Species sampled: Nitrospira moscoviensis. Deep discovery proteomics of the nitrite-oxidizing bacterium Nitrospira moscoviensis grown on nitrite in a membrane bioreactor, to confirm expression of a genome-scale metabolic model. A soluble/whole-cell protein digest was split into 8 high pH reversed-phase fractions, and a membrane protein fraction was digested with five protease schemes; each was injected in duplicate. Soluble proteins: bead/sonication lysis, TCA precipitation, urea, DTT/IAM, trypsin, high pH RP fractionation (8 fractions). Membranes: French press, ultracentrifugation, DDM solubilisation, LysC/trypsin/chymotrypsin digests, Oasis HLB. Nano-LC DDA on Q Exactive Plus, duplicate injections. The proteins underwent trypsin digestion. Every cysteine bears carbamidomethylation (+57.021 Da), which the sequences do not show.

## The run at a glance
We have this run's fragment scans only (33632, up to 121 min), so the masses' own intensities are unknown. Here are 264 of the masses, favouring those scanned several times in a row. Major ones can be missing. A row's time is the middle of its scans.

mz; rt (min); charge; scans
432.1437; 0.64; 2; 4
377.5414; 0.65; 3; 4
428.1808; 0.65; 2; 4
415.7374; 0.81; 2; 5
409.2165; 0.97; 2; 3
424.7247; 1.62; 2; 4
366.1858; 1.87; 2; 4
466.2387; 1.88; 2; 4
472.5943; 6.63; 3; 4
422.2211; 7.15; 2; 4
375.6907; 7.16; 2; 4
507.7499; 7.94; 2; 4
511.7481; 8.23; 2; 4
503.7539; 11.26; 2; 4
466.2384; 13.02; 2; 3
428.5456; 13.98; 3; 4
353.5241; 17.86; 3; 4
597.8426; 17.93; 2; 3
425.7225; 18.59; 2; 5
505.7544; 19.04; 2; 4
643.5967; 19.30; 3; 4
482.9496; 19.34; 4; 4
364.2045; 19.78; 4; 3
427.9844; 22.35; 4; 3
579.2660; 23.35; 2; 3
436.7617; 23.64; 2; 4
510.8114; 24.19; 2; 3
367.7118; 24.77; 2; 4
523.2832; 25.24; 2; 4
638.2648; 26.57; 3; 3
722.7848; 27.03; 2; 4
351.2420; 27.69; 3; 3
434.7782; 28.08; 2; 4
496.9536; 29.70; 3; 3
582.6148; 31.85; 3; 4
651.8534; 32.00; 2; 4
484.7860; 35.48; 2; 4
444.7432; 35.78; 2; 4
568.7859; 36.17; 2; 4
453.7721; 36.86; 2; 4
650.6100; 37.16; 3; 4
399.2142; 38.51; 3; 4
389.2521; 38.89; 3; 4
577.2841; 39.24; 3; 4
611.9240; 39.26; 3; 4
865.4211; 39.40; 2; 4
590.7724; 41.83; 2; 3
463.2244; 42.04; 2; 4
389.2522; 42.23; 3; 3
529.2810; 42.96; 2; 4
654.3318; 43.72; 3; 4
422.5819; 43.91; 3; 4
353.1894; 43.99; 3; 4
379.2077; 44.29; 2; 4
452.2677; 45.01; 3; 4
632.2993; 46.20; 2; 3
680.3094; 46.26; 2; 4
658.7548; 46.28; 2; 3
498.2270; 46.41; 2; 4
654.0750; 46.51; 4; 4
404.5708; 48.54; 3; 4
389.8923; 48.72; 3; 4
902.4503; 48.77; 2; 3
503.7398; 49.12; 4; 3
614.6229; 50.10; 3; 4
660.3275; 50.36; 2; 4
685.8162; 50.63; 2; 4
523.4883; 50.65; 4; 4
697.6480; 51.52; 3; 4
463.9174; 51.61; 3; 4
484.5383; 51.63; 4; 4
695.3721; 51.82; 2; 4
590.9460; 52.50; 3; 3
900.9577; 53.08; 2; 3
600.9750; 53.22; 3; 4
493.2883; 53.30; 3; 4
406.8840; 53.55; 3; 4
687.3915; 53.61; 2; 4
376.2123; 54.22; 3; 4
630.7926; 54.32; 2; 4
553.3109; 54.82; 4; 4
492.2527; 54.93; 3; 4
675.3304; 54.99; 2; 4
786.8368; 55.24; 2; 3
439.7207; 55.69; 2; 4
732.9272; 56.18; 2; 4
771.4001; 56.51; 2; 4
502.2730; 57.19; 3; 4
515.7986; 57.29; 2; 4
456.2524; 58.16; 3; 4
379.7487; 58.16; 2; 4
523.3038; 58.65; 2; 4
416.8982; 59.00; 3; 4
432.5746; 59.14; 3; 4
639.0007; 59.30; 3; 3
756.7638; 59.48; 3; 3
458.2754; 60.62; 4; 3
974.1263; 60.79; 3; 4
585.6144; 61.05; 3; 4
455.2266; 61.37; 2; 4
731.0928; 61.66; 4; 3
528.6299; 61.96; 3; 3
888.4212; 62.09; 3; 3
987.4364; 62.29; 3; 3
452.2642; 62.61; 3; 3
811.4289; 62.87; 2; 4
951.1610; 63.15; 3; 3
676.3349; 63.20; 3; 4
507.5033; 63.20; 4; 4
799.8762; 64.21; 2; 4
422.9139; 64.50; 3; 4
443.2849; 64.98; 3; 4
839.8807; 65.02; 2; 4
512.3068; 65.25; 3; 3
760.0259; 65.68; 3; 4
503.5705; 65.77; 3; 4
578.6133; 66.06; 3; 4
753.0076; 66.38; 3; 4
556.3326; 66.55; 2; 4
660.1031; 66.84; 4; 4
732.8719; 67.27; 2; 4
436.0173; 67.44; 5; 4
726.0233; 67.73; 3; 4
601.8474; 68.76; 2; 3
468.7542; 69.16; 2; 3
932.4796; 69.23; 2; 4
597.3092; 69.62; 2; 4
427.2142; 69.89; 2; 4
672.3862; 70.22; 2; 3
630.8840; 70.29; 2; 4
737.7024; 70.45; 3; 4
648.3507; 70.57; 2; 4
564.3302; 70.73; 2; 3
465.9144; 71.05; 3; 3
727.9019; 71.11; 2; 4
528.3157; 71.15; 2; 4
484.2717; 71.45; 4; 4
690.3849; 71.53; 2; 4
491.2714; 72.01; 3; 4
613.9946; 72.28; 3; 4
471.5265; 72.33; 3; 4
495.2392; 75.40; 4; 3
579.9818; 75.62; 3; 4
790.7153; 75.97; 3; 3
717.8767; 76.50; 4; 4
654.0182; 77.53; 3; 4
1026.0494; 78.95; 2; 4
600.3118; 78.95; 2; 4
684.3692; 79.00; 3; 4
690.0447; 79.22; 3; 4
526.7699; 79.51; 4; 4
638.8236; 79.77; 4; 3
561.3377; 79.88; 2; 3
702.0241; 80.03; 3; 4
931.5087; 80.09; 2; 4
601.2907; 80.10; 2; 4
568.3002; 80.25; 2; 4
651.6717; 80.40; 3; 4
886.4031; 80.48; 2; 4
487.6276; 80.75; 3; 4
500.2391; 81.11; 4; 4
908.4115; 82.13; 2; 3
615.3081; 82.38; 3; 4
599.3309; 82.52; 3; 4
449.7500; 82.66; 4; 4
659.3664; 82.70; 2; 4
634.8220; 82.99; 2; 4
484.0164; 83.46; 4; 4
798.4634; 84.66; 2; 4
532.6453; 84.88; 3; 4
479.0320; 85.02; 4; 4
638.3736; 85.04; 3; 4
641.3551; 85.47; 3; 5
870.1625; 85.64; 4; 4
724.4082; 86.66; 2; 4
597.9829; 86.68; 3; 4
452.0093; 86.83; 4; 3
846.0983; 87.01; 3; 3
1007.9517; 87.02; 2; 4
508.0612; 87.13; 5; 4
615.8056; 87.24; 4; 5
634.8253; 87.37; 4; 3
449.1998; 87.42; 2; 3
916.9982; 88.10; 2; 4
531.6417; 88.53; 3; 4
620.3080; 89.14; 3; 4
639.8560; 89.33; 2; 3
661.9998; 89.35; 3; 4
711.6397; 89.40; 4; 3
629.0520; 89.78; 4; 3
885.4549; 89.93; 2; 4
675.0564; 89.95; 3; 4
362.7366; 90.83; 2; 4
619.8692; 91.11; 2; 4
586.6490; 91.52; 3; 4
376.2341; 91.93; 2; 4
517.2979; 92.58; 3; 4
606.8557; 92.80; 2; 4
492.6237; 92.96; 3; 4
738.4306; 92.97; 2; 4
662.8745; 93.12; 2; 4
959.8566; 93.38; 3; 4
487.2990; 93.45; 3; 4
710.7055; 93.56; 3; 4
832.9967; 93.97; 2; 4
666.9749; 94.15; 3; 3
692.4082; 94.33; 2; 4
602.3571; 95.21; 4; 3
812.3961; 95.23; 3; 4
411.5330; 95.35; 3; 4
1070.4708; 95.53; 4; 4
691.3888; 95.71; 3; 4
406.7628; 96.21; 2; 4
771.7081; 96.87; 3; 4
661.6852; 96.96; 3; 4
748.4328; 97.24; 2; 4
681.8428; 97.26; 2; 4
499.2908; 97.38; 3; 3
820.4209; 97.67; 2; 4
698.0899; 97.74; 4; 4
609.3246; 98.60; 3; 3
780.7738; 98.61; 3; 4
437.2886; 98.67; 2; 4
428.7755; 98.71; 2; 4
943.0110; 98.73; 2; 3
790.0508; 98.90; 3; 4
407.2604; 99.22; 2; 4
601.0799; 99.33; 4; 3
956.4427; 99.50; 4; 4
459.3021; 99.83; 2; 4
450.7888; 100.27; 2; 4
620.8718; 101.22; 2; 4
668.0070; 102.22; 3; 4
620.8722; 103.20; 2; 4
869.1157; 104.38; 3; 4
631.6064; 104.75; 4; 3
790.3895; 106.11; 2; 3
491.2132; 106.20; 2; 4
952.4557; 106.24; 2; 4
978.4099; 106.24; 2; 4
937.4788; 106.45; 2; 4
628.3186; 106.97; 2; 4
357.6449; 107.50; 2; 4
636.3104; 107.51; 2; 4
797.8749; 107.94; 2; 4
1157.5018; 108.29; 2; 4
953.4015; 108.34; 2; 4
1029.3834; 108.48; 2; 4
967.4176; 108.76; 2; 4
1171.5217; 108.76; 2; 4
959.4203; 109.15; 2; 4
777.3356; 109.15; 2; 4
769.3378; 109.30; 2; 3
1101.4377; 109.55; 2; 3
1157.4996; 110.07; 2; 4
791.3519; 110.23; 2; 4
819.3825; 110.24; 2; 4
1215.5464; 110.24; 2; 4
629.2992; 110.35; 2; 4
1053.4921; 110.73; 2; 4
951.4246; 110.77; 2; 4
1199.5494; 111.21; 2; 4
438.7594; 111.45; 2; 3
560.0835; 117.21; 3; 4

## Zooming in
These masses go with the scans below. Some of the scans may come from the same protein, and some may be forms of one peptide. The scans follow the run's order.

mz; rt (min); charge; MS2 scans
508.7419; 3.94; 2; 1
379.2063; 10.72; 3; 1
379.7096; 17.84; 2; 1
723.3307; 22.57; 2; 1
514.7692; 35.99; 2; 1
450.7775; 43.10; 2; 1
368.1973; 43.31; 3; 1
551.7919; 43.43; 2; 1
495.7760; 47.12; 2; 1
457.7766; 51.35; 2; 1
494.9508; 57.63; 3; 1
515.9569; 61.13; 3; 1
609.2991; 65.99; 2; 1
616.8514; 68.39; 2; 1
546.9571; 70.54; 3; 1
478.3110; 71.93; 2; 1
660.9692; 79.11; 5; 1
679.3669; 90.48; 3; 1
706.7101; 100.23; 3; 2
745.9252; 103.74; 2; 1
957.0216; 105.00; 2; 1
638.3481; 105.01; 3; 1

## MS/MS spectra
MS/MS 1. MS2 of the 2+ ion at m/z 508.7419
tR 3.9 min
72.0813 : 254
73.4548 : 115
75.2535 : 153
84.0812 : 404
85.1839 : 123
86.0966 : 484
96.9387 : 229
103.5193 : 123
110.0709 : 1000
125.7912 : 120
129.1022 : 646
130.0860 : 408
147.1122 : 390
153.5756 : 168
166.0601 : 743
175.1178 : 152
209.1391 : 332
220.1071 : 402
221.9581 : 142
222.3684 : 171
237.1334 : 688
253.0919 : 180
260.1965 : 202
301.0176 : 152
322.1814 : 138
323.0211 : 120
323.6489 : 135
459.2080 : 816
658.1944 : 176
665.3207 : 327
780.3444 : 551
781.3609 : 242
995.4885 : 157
Assignments:
147.1122: y1 +K
260.1965: y2 +L
665.3207: y6
780.3444: y7 +D
459.2080: y8^2 +H
237.1334: b2 +VH
129.1022: y1-H2O
130.0860: y1-NH3
209.1391: a2
253.0919: internal HD
72.0813: Imm-V
84.0812: Imm-K-NH3
86.0966: Imm-L/I
110.0709: Imm-H
Best hit: VHDTGCSLK
Match probability: 0.99

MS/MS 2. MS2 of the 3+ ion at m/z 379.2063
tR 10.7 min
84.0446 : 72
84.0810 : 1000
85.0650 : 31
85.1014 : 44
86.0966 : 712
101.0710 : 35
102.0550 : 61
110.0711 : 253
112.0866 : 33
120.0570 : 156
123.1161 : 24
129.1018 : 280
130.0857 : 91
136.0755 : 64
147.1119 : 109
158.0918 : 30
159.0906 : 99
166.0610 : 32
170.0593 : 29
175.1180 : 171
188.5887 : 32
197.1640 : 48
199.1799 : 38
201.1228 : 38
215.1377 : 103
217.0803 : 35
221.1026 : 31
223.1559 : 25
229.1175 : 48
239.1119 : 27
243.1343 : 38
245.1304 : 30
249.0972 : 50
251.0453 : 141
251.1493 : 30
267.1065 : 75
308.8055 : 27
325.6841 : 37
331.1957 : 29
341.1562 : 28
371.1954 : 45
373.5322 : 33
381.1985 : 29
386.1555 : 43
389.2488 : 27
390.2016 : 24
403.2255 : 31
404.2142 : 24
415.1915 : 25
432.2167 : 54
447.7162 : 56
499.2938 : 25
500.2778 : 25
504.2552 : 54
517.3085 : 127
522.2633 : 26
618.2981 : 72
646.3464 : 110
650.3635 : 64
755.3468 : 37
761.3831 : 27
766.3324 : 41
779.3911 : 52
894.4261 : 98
Assignments:
147.1119: y1 +K
331.1957: y3 +PS
650.3635: y5 +YR
325.6841: y5^2
779.3911: y6 +E
390.2016: y6^2
894.4261: y7 +D
447.7162: y7^2
504.2552: y8^2 +L
129.1018: y1-H2O
130.0857: y1-NH3
761.3831: y6-H2O
381.1985: y6-H2O^2
373.5322: prec-NH3^3
84.0446: Imm-E-H2O
84.0810: Imm-K-NH3
86.0966: Imm-L/I
102.0550: Imm-E
112.0866: Imm-R-NH3
136.0755: Imm-Y
Best hit: KLDEYRPSK
Match probability: 0.99

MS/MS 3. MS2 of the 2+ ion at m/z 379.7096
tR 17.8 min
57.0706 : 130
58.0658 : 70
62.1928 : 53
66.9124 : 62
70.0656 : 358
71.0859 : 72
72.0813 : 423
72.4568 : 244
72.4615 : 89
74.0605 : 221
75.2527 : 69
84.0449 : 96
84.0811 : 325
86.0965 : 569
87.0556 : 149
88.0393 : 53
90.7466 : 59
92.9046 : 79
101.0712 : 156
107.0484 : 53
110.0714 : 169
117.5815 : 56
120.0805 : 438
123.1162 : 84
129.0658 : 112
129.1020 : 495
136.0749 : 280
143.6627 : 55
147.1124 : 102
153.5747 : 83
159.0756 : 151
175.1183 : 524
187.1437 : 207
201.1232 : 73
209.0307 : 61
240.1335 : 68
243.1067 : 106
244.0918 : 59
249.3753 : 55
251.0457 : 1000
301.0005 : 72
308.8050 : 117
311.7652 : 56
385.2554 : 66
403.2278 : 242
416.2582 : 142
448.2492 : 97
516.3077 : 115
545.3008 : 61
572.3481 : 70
Assignments:
175.1183: y1 +R
403.2278: y3 +LD
516.3077: y4 +I
129.0658: b2 +AG
243.1067: b3 +N
101.0712: a2
86.0965: Imm-L/I
87.0556: Imm-N
88.0393: Imm-D
Best hit: AGNILDR
Match probability: 0.90

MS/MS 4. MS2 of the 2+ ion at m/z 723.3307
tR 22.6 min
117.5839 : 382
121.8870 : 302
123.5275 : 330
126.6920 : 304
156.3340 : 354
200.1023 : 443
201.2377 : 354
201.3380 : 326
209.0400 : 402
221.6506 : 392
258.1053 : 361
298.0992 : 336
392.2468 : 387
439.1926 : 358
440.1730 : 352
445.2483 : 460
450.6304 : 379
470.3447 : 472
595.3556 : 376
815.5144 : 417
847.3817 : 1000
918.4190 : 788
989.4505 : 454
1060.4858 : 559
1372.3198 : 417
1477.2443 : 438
Assignments:
445.2483: y4
847.3817: y8
918.4190: y9 +A
989.4505: y10 +A
1060.4858: y11 +A
258.1053: b2 +QE
298.0992: b3-NH3
439.1926: b5-H2O
440.1730: b5-NH3
200.1023: internal AQ
Best hit: QEGAAAASAEDAAQR
Match probability: 0.90

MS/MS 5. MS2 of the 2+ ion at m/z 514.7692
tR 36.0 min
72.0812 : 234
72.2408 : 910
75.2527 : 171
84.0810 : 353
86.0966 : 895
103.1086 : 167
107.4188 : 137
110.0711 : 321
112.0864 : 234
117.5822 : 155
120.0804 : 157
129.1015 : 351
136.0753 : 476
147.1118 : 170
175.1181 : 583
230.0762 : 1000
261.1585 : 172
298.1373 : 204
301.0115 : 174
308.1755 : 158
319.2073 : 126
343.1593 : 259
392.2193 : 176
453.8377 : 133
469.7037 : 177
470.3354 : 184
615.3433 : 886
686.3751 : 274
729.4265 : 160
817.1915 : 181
Assignments:
175.1181: y1 +R
615.3433: y5
308.1755: y5^2
686.3751: y6 +A
230.0762: b2 +DN
343.1593: b3 +L
86.0966: Imm-L/I
112.0864: Imm-R-NH3
Best hit: DNLAPLTER
Match probability: 0.99

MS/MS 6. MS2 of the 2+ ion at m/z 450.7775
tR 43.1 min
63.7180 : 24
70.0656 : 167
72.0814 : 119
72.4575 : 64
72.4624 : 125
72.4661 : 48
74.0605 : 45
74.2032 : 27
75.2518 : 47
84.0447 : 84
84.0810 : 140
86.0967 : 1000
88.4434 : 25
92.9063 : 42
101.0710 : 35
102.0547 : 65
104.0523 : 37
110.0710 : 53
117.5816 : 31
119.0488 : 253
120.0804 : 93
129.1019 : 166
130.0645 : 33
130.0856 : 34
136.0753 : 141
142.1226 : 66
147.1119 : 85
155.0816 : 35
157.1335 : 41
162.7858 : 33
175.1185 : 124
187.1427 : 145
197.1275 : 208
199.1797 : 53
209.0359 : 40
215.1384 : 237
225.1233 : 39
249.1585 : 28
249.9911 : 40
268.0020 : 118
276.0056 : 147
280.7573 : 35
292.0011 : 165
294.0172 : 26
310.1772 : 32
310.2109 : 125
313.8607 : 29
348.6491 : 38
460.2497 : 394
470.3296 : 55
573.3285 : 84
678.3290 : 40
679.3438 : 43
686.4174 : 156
Assignments:
175.1185: y1 +R
460.2497: y4 +PTS
573.3285: y5 +L
686.4174: y6 +L
215.1384: b2 +LT
197.1275: b2-H2O
310.2109: b3-H2O
187.1427: a2
70.0656: Imm-P
74.0605: Imm-T
86.0967: Imm-L/I
Best hit: LTLLPTSR
Match probability: 0.98

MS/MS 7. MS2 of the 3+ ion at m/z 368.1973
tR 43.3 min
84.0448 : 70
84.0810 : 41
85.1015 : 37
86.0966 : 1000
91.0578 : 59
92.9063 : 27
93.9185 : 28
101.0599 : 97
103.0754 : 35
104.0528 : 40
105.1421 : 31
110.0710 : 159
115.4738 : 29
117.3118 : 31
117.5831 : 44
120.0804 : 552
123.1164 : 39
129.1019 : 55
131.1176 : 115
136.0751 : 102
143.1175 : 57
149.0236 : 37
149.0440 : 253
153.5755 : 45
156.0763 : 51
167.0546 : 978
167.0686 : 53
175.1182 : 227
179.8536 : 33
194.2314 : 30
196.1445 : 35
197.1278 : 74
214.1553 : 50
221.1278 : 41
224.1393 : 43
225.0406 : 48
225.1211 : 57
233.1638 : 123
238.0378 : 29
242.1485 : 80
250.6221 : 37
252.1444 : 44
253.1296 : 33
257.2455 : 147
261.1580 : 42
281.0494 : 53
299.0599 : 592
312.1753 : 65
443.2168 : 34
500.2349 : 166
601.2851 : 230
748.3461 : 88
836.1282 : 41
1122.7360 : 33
Assignments:
175.1182: y1 +R
312.1753: y2 +H
443.2168: y3 +M
500.2349: y4 +G
250.6221: y4^2
601.2851: y5 +T
748.3461: y6 +F
242.1485: b2 +LQ
224.1393: b2-H2O
225.1211: b2-NH3
214.1553: a2
233.1638: internal LF-CO
261.1580: internal LF
84.0448: Imm-Q-NH3
86.0966: Imm-L/I
104.0528: Imm-M
110.0710: Imm-H
120.0804: Imm-F
Best hit: LQLFTGMHR
Match probability: 0.99

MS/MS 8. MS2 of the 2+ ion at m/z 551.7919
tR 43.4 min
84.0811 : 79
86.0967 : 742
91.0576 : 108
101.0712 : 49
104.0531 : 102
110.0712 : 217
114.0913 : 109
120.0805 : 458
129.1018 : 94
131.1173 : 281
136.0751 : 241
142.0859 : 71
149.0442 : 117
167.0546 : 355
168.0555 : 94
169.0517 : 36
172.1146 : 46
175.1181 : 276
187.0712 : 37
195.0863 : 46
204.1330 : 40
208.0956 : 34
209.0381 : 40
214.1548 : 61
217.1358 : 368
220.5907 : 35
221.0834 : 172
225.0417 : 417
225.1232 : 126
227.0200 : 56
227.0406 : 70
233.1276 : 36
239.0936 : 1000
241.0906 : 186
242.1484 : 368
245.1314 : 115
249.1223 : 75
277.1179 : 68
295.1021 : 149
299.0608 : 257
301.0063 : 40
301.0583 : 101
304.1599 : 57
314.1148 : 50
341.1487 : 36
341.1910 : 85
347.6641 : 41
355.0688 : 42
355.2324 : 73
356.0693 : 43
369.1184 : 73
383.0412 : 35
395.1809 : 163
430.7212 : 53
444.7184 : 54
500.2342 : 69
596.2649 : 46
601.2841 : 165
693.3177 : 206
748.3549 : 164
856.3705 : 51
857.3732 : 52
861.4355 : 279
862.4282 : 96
The same neutral mass as scan 7, at another charge and at about the same time. The peaks in common include scan 7's b2, y1, y4, y5 and y6.
Assignments:
175.1181: y1 +R
500.2342: y4 +GMH
601.2841: y5 +T
748.3549: y6 +F
861.4355: y7 +L
242.1484: b2 +LQ
355.2324: b3 +L
225.1232: b2-NH3
214.1548: a2
86.0967: Imm-L/I
101.0712: Imm-Q
104.0531: Imm-M
110.0712: Imm-H
120.0805: Imm-F
Best hit: LQLFTGMHR
Match probability: 0.99

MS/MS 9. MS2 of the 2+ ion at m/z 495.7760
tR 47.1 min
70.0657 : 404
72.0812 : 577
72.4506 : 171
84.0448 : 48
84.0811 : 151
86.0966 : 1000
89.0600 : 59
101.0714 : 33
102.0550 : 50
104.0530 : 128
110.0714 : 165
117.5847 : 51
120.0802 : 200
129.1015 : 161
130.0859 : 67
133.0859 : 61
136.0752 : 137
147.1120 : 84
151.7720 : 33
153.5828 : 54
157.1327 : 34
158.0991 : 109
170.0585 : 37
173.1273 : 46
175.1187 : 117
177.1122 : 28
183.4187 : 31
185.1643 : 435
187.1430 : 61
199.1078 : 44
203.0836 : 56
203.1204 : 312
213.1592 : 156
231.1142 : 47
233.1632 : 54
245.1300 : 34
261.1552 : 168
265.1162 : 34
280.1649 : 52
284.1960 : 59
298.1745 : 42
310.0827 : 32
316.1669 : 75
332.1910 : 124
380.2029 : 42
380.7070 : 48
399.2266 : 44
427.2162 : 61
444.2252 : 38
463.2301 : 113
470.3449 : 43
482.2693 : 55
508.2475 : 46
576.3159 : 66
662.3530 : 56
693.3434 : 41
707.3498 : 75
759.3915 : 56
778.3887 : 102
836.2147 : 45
Assignments:
147.1120: y1 +K
261.1552: y3 +GG
332.1910: y4 +A
463.2301: y5 +M
576.3159: y6 +I
707.3498: y7 +M
778.3887: y8 +A
213.1592: b2 +VL
284.1960: b3 +A
129.1015: y1-H2O
130.0859: y1-NH3
185.1643: a2
203.0836: internal AM
245.1300: internal MI
316.1669: internal LAM
72.0812: Imm-V
84.0811: Imm-K-NH3
86.0966: Imm-L/I
104.0530: Imm-M
Best hit: VLAMIMAGGK
Match probability: 0.99

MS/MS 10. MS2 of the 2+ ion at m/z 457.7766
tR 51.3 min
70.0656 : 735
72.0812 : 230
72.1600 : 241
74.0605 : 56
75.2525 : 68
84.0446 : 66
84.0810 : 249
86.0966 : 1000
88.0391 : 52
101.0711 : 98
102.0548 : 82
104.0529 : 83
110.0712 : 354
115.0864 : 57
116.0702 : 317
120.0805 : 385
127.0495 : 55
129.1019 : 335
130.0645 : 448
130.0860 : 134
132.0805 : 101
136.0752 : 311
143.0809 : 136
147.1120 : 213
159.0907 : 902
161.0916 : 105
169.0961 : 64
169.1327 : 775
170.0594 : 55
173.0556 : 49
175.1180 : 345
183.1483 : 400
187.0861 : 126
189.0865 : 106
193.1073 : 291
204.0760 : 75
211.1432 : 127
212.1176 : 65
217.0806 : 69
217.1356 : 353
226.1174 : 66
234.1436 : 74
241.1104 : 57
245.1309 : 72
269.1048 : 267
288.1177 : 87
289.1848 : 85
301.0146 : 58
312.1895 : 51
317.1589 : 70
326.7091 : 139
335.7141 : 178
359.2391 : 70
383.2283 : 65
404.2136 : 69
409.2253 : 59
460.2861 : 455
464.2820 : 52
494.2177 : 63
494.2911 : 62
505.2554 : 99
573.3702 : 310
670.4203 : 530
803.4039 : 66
Assignments:
175.1180: y1 +R
359.2391: y3 +AL
460.2861: y4 +T
573.3702: y5 +L
670.4203: y6 +P
335.7141: y6^2
245.1309: b2 +LM
326.7091: y6-H2O^2
217.1356: a2
312.1895: internal PLT
383.2283: internal PLTA
70.0656: Imm-P
74.0605: Imm-T
86.0966: Imm-L/I
104.0529: Imm-M
Best hit: LMPLTALR
Match probability: 0.99

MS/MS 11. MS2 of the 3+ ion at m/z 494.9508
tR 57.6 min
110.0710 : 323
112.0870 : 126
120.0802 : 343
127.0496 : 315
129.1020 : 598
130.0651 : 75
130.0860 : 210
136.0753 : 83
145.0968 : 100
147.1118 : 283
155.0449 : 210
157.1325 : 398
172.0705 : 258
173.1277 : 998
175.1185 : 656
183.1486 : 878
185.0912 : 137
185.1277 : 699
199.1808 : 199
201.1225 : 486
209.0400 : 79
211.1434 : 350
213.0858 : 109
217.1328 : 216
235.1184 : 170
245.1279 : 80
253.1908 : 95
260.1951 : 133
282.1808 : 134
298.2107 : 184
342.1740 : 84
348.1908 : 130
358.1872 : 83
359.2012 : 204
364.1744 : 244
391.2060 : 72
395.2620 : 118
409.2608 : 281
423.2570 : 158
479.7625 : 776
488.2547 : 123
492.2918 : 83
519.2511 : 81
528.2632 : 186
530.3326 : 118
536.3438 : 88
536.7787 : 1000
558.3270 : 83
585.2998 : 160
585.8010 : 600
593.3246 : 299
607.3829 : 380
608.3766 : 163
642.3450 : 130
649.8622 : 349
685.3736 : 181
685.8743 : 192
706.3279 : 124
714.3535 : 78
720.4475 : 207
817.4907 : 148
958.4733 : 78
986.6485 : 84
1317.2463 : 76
Assignments:
175.1185: y1 +R
359.2012: y3 +PS
488.2547: y4 +E
585.2998: y5 +P
536.7787: y9^2
593.3246: y10^2 +L
649.8622: y11^2 +L
685.3736: y12^2 +A
185.1277: b2 +LA
298.2107: b3 +L
245.1279: y2-NH3
342.1740: y3-NH3
958.4733: y8-NH3
528.2632: y9-NH3^2
157.1325: a2
391.2060: internal FSR
395.2620: internal ALLP
714.3535: internal PFSRPE
112.0870: Imm-R-NH3
120.0802: Imm-F
685.8743: y12^2 13C
Best hit: LALLPFSRPEPSR
Match probability: 0.99

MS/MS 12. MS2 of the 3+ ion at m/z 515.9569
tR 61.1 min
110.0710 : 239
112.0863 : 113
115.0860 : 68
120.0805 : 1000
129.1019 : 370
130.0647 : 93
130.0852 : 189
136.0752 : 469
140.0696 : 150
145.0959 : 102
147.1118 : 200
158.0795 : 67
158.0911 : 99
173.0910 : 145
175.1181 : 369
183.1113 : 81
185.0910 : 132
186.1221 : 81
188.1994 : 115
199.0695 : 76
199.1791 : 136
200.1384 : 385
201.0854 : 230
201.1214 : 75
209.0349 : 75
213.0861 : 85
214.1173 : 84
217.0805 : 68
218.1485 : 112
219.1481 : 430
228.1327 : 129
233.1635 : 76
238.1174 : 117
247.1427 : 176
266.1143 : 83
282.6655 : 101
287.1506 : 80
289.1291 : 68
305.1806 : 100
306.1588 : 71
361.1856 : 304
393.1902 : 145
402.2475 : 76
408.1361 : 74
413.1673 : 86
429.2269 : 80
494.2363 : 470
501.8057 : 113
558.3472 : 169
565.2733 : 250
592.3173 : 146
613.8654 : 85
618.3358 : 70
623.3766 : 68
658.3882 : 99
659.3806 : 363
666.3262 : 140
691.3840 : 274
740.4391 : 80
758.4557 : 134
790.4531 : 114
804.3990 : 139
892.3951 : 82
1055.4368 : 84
Assignments:
147.1118: y1 +K
218.1485: y2 +A
305.1806: y3 +S
501.8057: y9^2
558.3472: y10^2 +L
658.3882: y12^2 +AE
129.1019: y1-H2O
130.0852: y1-NH3
200.1384: y2-H2O
201.1214: y2-NH3
613.8654: y11-H2O^2
213.0861: b2-H2O
413.1673: b4-H2O
112.0863: Imm-R-NH3
120.0805: Imm-F
Best hit: ETAELFRPLALSAK
Match probability: 0.90
Looks chimeric with: FVNIYEDTATSMR, 3+, precursor 516.24. Ions: y1 175.1181, b2 247.1427, y2 306.1588, b3 361.1856, y3 393.1902, y4 494.2363, y5 565.2733

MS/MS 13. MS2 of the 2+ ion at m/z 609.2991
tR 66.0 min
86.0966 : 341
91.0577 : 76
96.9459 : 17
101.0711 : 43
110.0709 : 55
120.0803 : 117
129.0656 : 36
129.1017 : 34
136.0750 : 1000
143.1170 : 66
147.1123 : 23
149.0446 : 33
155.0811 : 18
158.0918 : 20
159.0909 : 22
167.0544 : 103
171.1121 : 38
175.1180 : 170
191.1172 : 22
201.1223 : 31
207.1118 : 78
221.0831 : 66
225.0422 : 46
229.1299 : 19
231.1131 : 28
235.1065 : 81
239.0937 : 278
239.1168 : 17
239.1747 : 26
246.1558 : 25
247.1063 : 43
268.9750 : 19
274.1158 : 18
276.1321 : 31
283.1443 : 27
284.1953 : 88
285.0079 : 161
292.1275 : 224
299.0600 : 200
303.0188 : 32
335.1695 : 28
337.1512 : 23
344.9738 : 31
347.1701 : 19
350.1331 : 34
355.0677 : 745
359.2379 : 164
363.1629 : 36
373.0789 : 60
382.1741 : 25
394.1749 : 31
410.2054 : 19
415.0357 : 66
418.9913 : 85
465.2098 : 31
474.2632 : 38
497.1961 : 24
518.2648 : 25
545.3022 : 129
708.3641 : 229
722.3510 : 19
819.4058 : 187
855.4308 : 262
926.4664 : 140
Assignments:
175.1180: y1 +R
246.1558: y2 +A
359.2379: y3 +L
474.2632: y4 +D
545.3022: y5 +A
708.3641: y6 +Y
855.4308: y7 +F
926.4664: y8 +A
129.0656: b2 +GA
292.1275: b3 +Y
363.1629: b4 +A
158.0918: y1-NH3
229.1299: y2-NH3
274.1158: b3-H2O
101.0711: a2
335.1695: a4
207.1118: internal AY-CO
235.1065: internal AY
350.1331: internal YAD
382.1741: internal YAF
86.0966: Imm-L/I
120.0803: Imm-F
136.0750: Imm-Y
Best hit: GAYAFYADLAR
Match probability: 0.99

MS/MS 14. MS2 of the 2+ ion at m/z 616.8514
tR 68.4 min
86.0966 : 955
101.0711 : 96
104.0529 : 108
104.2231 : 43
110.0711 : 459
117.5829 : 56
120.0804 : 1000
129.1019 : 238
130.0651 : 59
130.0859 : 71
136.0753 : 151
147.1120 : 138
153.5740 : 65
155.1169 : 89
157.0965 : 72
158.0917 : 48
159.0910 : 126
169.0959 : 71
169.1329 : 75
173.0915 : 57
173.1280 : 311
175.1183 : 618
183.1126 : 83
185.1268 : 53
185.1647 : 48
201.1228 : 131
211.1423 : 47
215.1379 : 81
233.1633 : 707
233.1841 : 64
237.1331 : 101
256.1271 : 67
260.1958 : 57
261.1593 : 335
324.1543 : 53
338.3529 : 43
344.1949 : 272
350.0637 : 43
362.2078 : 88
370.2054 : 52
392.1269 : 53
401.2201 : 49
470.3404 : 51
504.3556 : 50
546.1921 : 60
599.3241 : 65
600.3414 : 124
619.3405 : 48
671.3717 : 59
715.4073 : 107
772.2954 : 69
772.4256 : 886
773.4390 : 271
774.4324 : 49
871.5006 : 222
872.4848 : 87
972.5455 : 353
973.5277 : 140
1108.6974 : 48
Assignments:
175.1183: y1 +R
715.4073: y7
772.4256: y8 +G
871.5006: y9 +V
972.5455: y10 +T
261.1593: b2 +FL
362.2078: b3 +T
158.0917: y1-NH3
344.1949: b3-H2O
233.1633: a2
129.1019: internal VG-CO
157.0965: internal VG
173.1280: internal TV-CO
183.1126: internal TV-H2O
185.1268: internal AL
201.1228: internal TV
215.1379: internal LT
86.0966: Imm-L/I
120.0804: Imm-F
Best hit: FLTVGGAALLDR
Match probability: 0.90

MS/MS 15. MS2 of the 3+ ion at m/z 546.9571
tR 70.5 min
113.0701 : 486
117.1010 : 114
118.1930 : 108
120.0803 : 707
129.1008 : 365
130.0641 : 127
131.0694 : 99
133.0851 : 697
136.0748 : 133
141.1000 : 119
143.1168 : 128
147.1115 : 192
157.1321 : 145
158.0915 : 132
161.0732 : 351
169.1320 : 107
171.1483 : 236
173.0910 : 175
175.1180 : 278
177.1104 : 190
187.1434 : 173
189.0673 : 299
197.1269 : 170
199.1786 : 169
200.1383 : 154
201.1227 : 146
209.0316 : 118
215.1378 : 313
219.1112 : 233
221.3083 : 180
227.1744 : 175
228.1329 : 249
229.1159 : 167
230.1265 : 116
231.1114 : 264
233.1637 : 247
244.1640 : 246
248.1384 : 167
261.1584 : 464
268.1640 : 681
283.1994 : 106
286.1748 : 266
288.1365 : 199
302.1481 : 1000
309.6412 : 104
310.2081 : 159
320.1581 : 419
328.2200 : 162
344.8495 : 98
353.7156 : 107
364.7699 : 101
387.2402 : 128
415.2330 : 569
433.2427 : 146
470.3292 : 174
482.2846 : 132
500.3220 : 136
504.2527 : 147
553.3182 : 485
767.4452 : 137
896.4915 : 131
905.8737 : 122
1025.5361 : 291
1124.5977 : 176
Assignments:
175.1180: y1 +R
482.2846: y4 +AVH
553.3182: y5 +A
767.4452: y7 +TI
896.4915: y8 +E
1025.5361: y9 +E
1124.5977: y10 +V
189.0673: b2 +GM
288.1365: b3 +V
158.0915: y1-NH3
161.0732: a2
Best hit: GMVVQVEETIAAVHR
Match probability: 0.99

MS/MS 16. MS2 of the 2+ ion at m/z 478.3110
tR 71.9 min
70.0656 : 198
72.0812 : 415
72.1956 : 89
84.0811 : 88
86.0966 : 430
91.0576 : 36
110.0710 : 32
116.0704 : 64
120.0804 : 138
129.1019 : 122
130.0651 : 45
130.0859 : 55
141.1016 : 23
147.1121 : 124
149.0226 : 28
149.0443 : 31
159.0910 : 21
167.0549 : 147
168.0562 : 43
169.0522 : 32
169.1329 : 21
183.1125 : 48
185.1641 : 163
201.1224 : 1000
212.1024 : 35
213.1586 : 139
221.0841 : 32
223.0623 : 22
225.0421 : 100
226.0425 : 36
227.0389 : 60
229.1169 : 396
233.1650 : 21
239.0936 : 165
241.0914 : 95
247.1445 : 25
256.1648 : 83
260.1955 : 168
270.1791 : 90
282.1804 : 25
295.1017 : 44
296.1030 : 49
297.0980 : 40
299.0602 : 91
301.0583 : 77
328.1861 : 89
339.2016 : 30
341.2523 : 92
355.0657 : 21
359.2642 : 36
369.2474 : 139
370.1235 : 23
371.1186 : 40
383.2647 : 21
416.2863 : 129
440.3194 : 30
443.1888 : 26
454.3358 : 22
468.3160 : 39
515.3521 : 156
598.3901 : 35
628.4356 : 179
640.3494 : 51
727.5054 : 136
Assignments:
147.1121: y1 +K
260.1955: y2 +L
359.2642: y3 +V
416.2863: y4 +G
515.3521: y5 +V
628.4356: y6 +L
727.5054: y7 +V
229.1169: b2 +DL
328.1861: b3 +V
129.1019: y1-H2O
130.0859: y1-NH3
341.2523: y3-H2O
201.1224: a2
185.1641: internal LV-CO
213.1586: internal LV
256.1648: internal VGV
270.1791: internal LVG
369.2474: internal VLVG
72.0812: Imm-V
84.0811: Imm-K-NH3
86.0966: Imm-L/I
Best hit: DLVLVGVLK
Match probability: 0.99

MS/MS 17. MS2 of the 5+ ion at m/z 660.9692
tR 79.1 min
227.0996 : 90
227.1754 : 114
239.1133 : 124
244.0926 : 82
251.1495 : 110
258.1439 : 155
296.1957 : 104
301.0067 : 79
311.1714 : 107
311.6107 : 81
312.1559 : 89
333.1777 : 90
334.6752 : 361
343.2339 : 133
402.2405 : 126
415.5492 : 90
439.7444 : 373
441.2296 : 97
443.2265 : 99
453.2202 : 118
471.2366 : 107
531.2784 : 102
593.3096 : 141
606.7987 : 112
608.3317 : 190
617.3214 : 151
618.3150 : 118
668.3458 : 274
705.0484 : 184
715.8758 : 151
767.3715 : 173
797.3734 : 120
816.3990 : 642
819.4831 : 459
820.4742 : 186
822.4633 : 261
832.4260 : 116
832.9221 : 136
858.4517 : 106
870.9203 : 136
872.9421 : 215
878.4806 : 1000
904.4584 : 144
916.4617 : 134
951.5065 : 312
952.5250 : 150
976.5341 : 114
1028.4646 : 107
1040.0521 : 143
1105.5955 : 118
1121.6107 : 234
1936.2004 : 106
Assignments:
402.2405: y3 +LNR
531.2784: y4 +E
668.3458: y5 +H
334.6752: y5^2
878.4806: y7 +PL
439.7444: y7^2
822.4633: y14^2
227.1754: b2 +LL
819.4831: b8
Best hit: LLNRPPAGPLGTPEEIHTTILTVPLHELNR selected as M+2
Match probability: 0.60
Also possible: none of these (prob. 0.40)

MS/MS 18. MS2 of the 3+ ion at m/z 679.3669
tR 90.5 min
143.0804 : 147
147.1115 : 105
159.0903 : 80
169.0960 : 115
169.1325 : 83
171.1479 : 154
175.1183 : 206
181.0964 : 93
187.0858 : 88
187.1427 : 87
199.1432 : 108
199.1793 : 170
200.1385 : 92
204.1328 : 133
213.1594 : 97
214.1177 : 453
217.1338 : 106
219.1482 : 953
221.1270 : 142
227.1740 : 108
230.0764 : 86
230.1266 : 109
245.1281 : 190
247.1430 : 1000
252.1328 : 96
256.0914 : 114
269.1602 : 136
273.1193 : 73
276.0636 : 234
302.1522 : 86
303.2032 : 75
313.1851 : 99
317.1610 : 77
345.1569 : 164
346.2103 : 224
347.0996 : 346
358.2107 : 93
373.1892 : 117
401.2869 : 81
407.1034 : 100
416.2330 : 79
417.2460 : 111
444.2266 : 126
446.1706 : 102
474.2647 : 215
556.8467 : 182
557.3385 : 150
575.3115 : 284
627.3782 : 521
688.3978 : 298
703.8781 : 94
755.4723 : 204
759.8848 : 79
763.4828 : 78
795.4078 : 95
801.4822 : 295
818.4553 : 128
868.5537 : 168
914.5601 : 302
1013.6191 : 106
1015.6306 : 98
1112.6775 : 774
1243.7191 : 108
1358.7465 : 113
Assignments:
175.1183: y1 +R
401.2869: y3 +LI
627.3782: y5 +PE
755.4723: y6 +K
868.5537: y7 +L
1015.6306: y8 +F
1112.6775: y9 +P
556.8467: y9^2
1243.7191: y10 +M
1358.7465: y11 +D
759.8848: y12^2 +C
795.4078: y13^2 +A
247.1430: b2 +VF
346.2103: b3 +V
219.1482: a2
171.1479: internal VV-CO
199.1432: internal VV
199.1793: internal LI-CO
217.1338: internal PF-CO
227.1740: internal LI
245.1281: internal PF
276.0636: internal CD
347.0996: internal ACD
358.2107: internal PFL
407.1034: internal CDM
417.2460: internal FVVA
446.1706: internal VACD
Best hit: VFVVACDMPFLKPELIR selected as M+2
Match probability: 0.99

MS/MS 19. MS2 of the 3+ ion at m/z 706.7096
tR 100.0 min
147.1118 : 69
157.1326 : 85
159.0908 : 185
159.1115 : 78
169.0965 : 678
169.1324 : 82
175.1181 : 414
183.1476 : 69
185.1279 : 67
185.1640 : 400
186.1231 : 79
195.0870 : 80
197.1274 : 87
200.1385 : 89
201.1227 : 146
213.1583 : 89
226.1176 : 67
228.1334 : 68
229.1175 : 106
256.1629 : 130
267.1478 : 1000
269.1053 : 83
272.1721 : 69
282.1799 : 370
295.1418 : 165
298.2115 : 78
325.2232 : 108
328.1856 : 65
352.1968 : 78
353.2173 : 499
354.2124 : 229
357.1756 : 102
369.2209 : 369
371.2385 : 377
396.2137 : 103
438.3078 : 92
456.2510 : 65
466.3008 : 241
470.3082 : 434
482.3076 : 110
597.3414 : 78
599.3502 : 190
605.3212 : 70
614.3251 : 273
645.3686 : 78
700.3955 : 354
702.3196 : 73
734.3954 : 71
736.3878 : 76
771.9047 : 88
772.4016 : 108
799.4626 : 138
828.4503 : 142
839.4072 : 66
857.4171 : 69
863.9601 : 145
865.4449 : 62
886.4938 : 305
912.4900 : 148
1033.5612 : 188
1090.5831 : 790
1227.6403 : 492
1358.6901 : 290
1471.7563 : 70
Assignments:
175.1181: y1 +R
371.2385: y3 +PV
186.1231: y3^2
470.3082: y4 +V
599.3502: y5 +E
700.3955: y6 +T
799.4626: y7 +V
886.4938: y8 +S
1033.5612: y9 +F
1090.5831: y10 +G
1227.6403: y11 +H
614.3251: y11^2
1358.6901: y12 +M
1471.7563: y13 +L
736.3878: y13^2
771.9047: y14^2 +A
828.4503: y15^2 +L
863.9601: y16^2 +A
912.4900: y17^2 +P
295.1418: b2 +FF
354.2124: y3-NH3
605.3212: y11-H2O^2
865.4449: b16-H2O^2
267.1478: a2
157.1326: internal AL-CO
169.0965: internal PA
169.1324: internal VP-CO
185.1279: internal AL
195.0870: internal HG
197.1274: internal VP
201.1227: internal VT
229.1175: internal EV
256.1629: internal ALA
269.1053: internal MH
282.1799: internal PAL
298.2115: internal LAL
353.2173: internal PALA
466.3008: internal PALAL
597.3414: internal PALALM
772.4016: y14^2 13C
Best hit: FFPALALMHGFSVTEVPVR
Match probability: 0.99

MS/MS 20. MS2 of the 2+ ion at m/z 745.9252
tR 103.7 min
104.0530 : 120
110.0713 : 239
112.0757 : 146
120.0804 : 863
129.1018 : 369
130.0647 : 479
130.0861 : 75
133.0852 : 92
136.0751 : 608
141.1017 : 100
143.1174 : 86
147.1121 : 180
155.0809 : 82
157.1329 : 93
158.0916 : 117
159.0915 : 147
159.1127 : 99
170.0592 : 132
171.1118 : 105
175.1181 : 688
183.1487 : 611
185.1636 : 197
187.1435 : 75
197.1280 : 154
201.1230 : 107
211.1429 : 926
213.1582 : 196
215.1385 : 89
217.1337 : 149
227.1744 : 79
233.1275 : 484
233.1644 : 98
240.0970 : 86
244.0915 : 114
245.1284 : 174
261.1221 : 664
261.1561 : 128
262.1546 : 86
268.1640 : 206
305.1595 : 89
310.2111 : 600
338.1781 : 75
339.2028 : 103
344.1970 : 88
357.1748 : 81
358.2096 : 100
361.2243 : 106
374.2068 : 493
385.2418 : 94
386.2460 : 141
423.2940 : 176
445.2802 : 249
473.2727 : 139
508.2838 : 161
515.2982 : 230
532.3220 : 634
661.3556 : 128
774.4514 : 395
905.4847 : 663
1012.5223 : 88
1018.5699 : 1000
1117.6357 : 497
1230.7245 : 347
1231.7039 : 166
Assignments:
175.1181: y1 +R
532.3220: y4 +PLF
661.3556: y5 +E
774.4514: y6 +L
905.4847: y7 +M
1018.5699: y8 +L
1117.6357: y9 +V
1230.7245: y10 +L
261.1221: b2 +YP
374.2068: b3 +L
473.2727: b4 +V
158.0916: y1-NH3
305.1595: y2-NH3
515.2982: y4-NH3
233.1275: a2
445.2802: a4
183.1487: internal PL-CO
185.1636: internal LV-CO
211.1429: internal PL
213.1582: internal LV
217.1337: internal LM-CO
233.1644: internal LF-CO
245.1284: internal LM
261.1561: internal LF
310.2111: internal PLV
344.1970: internal VLM
358.2096: internal PLF
423.2940: internal PLVL
104.0530: Imm-M
120.0804: Imm-F
136.0751: Imm-Y
Best hit: YPLVLMLEPLFR
Match probability: 0.99

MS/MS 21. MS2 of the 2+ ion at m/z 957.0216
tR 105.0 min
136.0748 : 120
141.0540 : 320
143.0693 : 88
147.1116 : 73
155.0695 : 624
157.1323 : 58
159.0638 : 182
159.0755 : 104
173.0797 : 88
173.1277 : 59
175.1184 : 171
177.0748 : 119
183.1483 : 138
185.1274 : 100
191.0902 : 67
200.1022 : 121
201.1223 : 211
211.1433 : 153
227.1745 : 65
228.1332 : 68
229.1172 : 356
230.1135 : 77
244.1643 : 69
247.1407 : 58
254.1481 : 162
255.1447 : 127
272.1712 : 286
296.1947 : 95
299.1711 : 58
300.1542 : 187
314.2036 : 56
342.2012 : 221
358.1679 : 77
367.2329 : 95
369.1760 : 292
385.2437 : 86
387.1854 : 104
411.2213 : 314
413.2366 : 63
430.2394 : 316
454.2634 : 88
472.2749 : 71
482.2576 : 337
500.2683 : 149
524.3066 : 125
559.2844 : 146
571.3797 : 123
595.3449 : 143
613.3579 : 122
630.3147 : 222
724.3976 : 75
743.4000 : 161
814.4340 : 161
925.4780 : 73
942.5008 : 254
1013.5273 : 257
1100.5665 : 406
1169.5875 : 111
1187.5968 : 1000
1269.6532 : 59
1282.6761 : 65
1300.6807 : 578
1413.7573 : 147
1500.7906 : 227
Assignments:
175.1184: y1 +R
272.1712: y2 +P
430.2394: y4 +SA
559.2844: y5 +E
630.3147: y6 +A
743.4000: y7 +L
814.4340: y8 +A
942.5008: y9 +Q
1013.5273: y10 +A
1100.5665: y11 +S
1187.5968: y12 +S
1300.6807: y13 +L
1413.7573: y14 +L
1500.7906: y15 +S
229.1172: b2 +ID
342.2012: b3 +L
413.2366: b4 +A
500.2683: b5 +S
613.3579: b6 +L
255.1447: y2-NH3
925.4780: y9-NH3
1169.5875: y12-H2O
1282.6761: y13-H2O
482.2576: b5-H2O
595.3449: b6-H2O
201.1223: a2
314.2036: a3
385.2437: a4
472.2749: a5
157.1323: internal LA-CO
159.0755: internal AS
185.1274: internal LA
200.1022: internal AQ
227.1745: internal LL
300.1542: internal DLA
358.1679: internal SAQA
387.1854: internal DLAS
Best hit: IDLASLLSSAQALAESAPR
Match probability: 0.90

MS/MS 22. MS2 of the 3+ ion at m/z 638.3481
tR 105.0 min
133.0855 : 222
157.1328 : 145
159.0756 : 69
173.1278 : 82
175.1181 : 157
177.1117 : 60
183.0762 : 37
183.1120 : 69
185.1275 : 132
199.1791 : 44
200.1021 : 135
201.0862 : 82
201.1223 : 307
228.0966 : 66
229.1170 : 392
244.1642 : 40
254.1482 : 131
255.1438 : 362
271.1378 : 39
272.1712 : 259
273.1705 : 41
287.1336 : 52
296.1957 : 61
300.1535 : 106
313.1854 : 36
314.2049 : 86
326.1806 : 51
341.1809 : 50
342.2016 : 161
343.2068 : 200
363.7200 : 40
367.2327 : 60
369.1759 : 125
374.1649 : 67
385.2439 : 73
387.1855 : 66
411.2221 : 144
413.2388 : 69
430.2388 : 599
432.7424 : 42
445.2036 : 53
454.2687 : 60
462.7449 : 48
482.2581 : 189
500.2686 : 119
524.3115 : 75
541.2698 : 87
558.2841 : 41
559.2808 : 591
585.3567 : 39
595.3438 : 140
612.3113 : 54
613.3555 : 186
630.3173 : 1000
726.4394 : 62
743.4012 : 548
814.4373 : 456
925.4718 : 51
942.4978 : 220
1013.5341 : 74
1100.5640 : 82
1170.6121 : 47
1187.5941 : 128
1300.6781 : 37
The same neutral mass as scan 21, in a different charge state and at about the same time. Shared peaks include that scan's y6, y7, y8, y9, y10, y11, y12 and y13.
Assignments:
175.1181: y1 +R
272.1712: y2 +P
343.2068: y3 +A
430.2388: y4 +S
559.2808: y5 +E
630.3173: y6 +A
743.4012: y7 +L
814.4373: y8 +A
942.4978: y9 +Q
1013.5341: y10 +A
1100.5640: y11 +S
1187.5941: y12 +S
1300.6781: y13 +L
229.1170: b2 +ID
342.2016: b3 +L
413.2388: b4 +A
500.2686: b5 +S
613.3555: b6 +L
726.4394: b7 +L
255.1438: y2-NH3
326.1806: y3-NH3
541.2698: y5-H2O
271.1378: y5-H2O^2
612.3113: y6-H2O
925.4718: y9-NH3
462.7449: y9-H2O^2
482.2581: b5-H2O
595.3438: b6-H2O
201.1223: a2
314.2049: a3
385.2439: a4
585.3567: a6
157.1328: internal LA-CO
159.0756: internal AS
183.0762: internal AE-H2O
185.1275: internal LA
200.1021: internal AQ
201.0862: internal AE
287.1336: internal SAQ
300.1535: internal DLA
313.1854: internal QAL
374.1649: internal SSAQ
387.1855: internal DLAS
Best hit: IDLASLLSSAQALAESAPR
Match probability: 0.99

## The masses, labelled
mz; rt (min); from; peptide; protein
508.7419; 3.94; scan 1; VHDTGCSLK; Glycosyl transferase, family 2 (A0A0K2GJK4)
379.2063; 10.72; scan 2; KLDEYRPSK; Radical SAM protein (A0A0K2G8I2)
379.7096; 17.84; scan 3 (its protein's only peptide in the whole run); AGNILDR; tmk (rests on one peptide)
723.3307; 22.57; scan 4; QEGAAAASAEDAAQR; Nitrogen regulation protein B (A0A0K2GHC1)
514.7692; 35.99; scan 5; DNLAPLTER; Glycosyl transferase, family 2 (A0A0K2GJK4)
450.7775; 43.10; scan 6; LTLLPTSR; Radical SAM protein (A0A0K2G8I2)
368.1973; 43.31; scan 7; LQLFTGMHR; Glycosyl transferase, family 2 (A0A0K2GJK4)
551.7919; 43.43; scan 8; LQLFTGMHR; Glycosyl transferase, family 2 (A0A0K2GJK4)
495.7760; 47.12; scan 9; VLAMIMAGGK; glgC3
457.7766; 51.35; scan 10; LMPLTALR; glgC3
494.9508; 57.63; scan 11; LALLPFSRPEPSR; Nitrogen regulation protein B (A0A0K2GHC1)
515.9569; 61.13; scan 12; ETAELFRPLALSAK; Nitrogen regulation protein B (A0A0K2GHC1)
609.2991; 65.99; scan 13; GAYAFYADLAR; hpt
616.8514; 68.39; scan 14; FLTVGGAALLDR; mobA
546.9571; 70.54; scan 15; GMVVQVEETIAAVHR; Nitrogen regulation protein B (A0A0K2GHC1)
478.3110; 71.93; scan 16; DLVLVGVLK; hpt
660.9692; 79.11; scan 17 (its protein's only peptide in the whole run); LLNRPPAGPLGTPEEIHTTILTVPLHELNR selected as M+2 (uncertain); Putative chemiosmotic efflux system B protein C (A0A0K2GBM1), if the peptide is right (rests on one peptide)
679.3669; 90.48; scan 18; VFVVACDMPFLKPELIR selected as M+2; mobA
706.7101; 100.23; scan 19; FFPALALMHGFSVTEVPVR; Glycosyl transferase, family 2 (A0A0K2GJK4)
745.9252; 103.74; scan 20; YPLVLMLEPLFR; Radical SAM protein (A0A0K2G8I2)
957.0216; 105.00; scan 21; IDLASLLSSAQALAESAPR; Nitrogen regulation protein B (A0A0K2GHC1)
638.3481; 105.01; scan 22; IDLASLLSSAQALAESAPR; Nitrogen regulation protein B (A0A0K2GHC1)

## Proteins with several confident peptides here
- Scans 1, 5, 7, 8 and 19: 4 peptides of Glycosyl transferase, family 2 (NITMOv2_4432, A0A0K2GJK4). These scans cover residues 20-28, 157-165 and 175-202 of its 244 residues.
- Scans 2, 6 and 20: 3 peptides of Radical SAM protein (NITMOv2_0728, A0A0K2G8I2). These scans cover residues 26-37, 115-123 and 331-338 of its 338 residues.
- Scans 4, 11, 12, 15, 21 and 22: 5 peptides of Nitrogen regulation protein B (NITMOv2_3971, A0A0K2GHC1). These scans cover residues 22-36, 216-242, 461-479 and 488-502 of its 652 residues.
- Scans 9 and 10: 2 peptides of Glucose-1-phosphate adenylyltransferase (glgC3, A0A0K2GHD2). These scans cover residues 10-19 and 23-30 of its 418 residues.
- Scans 13 and 16: 2 peptides of Hypoxanthine phosphoribosyltransferase (hpt, A0A0K2GBF0). These scans cover residues 34-53 of its 180 residues.
- Scans 14 and 18: 2 peptides of Probable molybdenum cofactor guanylyltransferase (mobA, A0A0K2GGG3). These scans cover residues 32-43 and 99-115 of its 213 residues.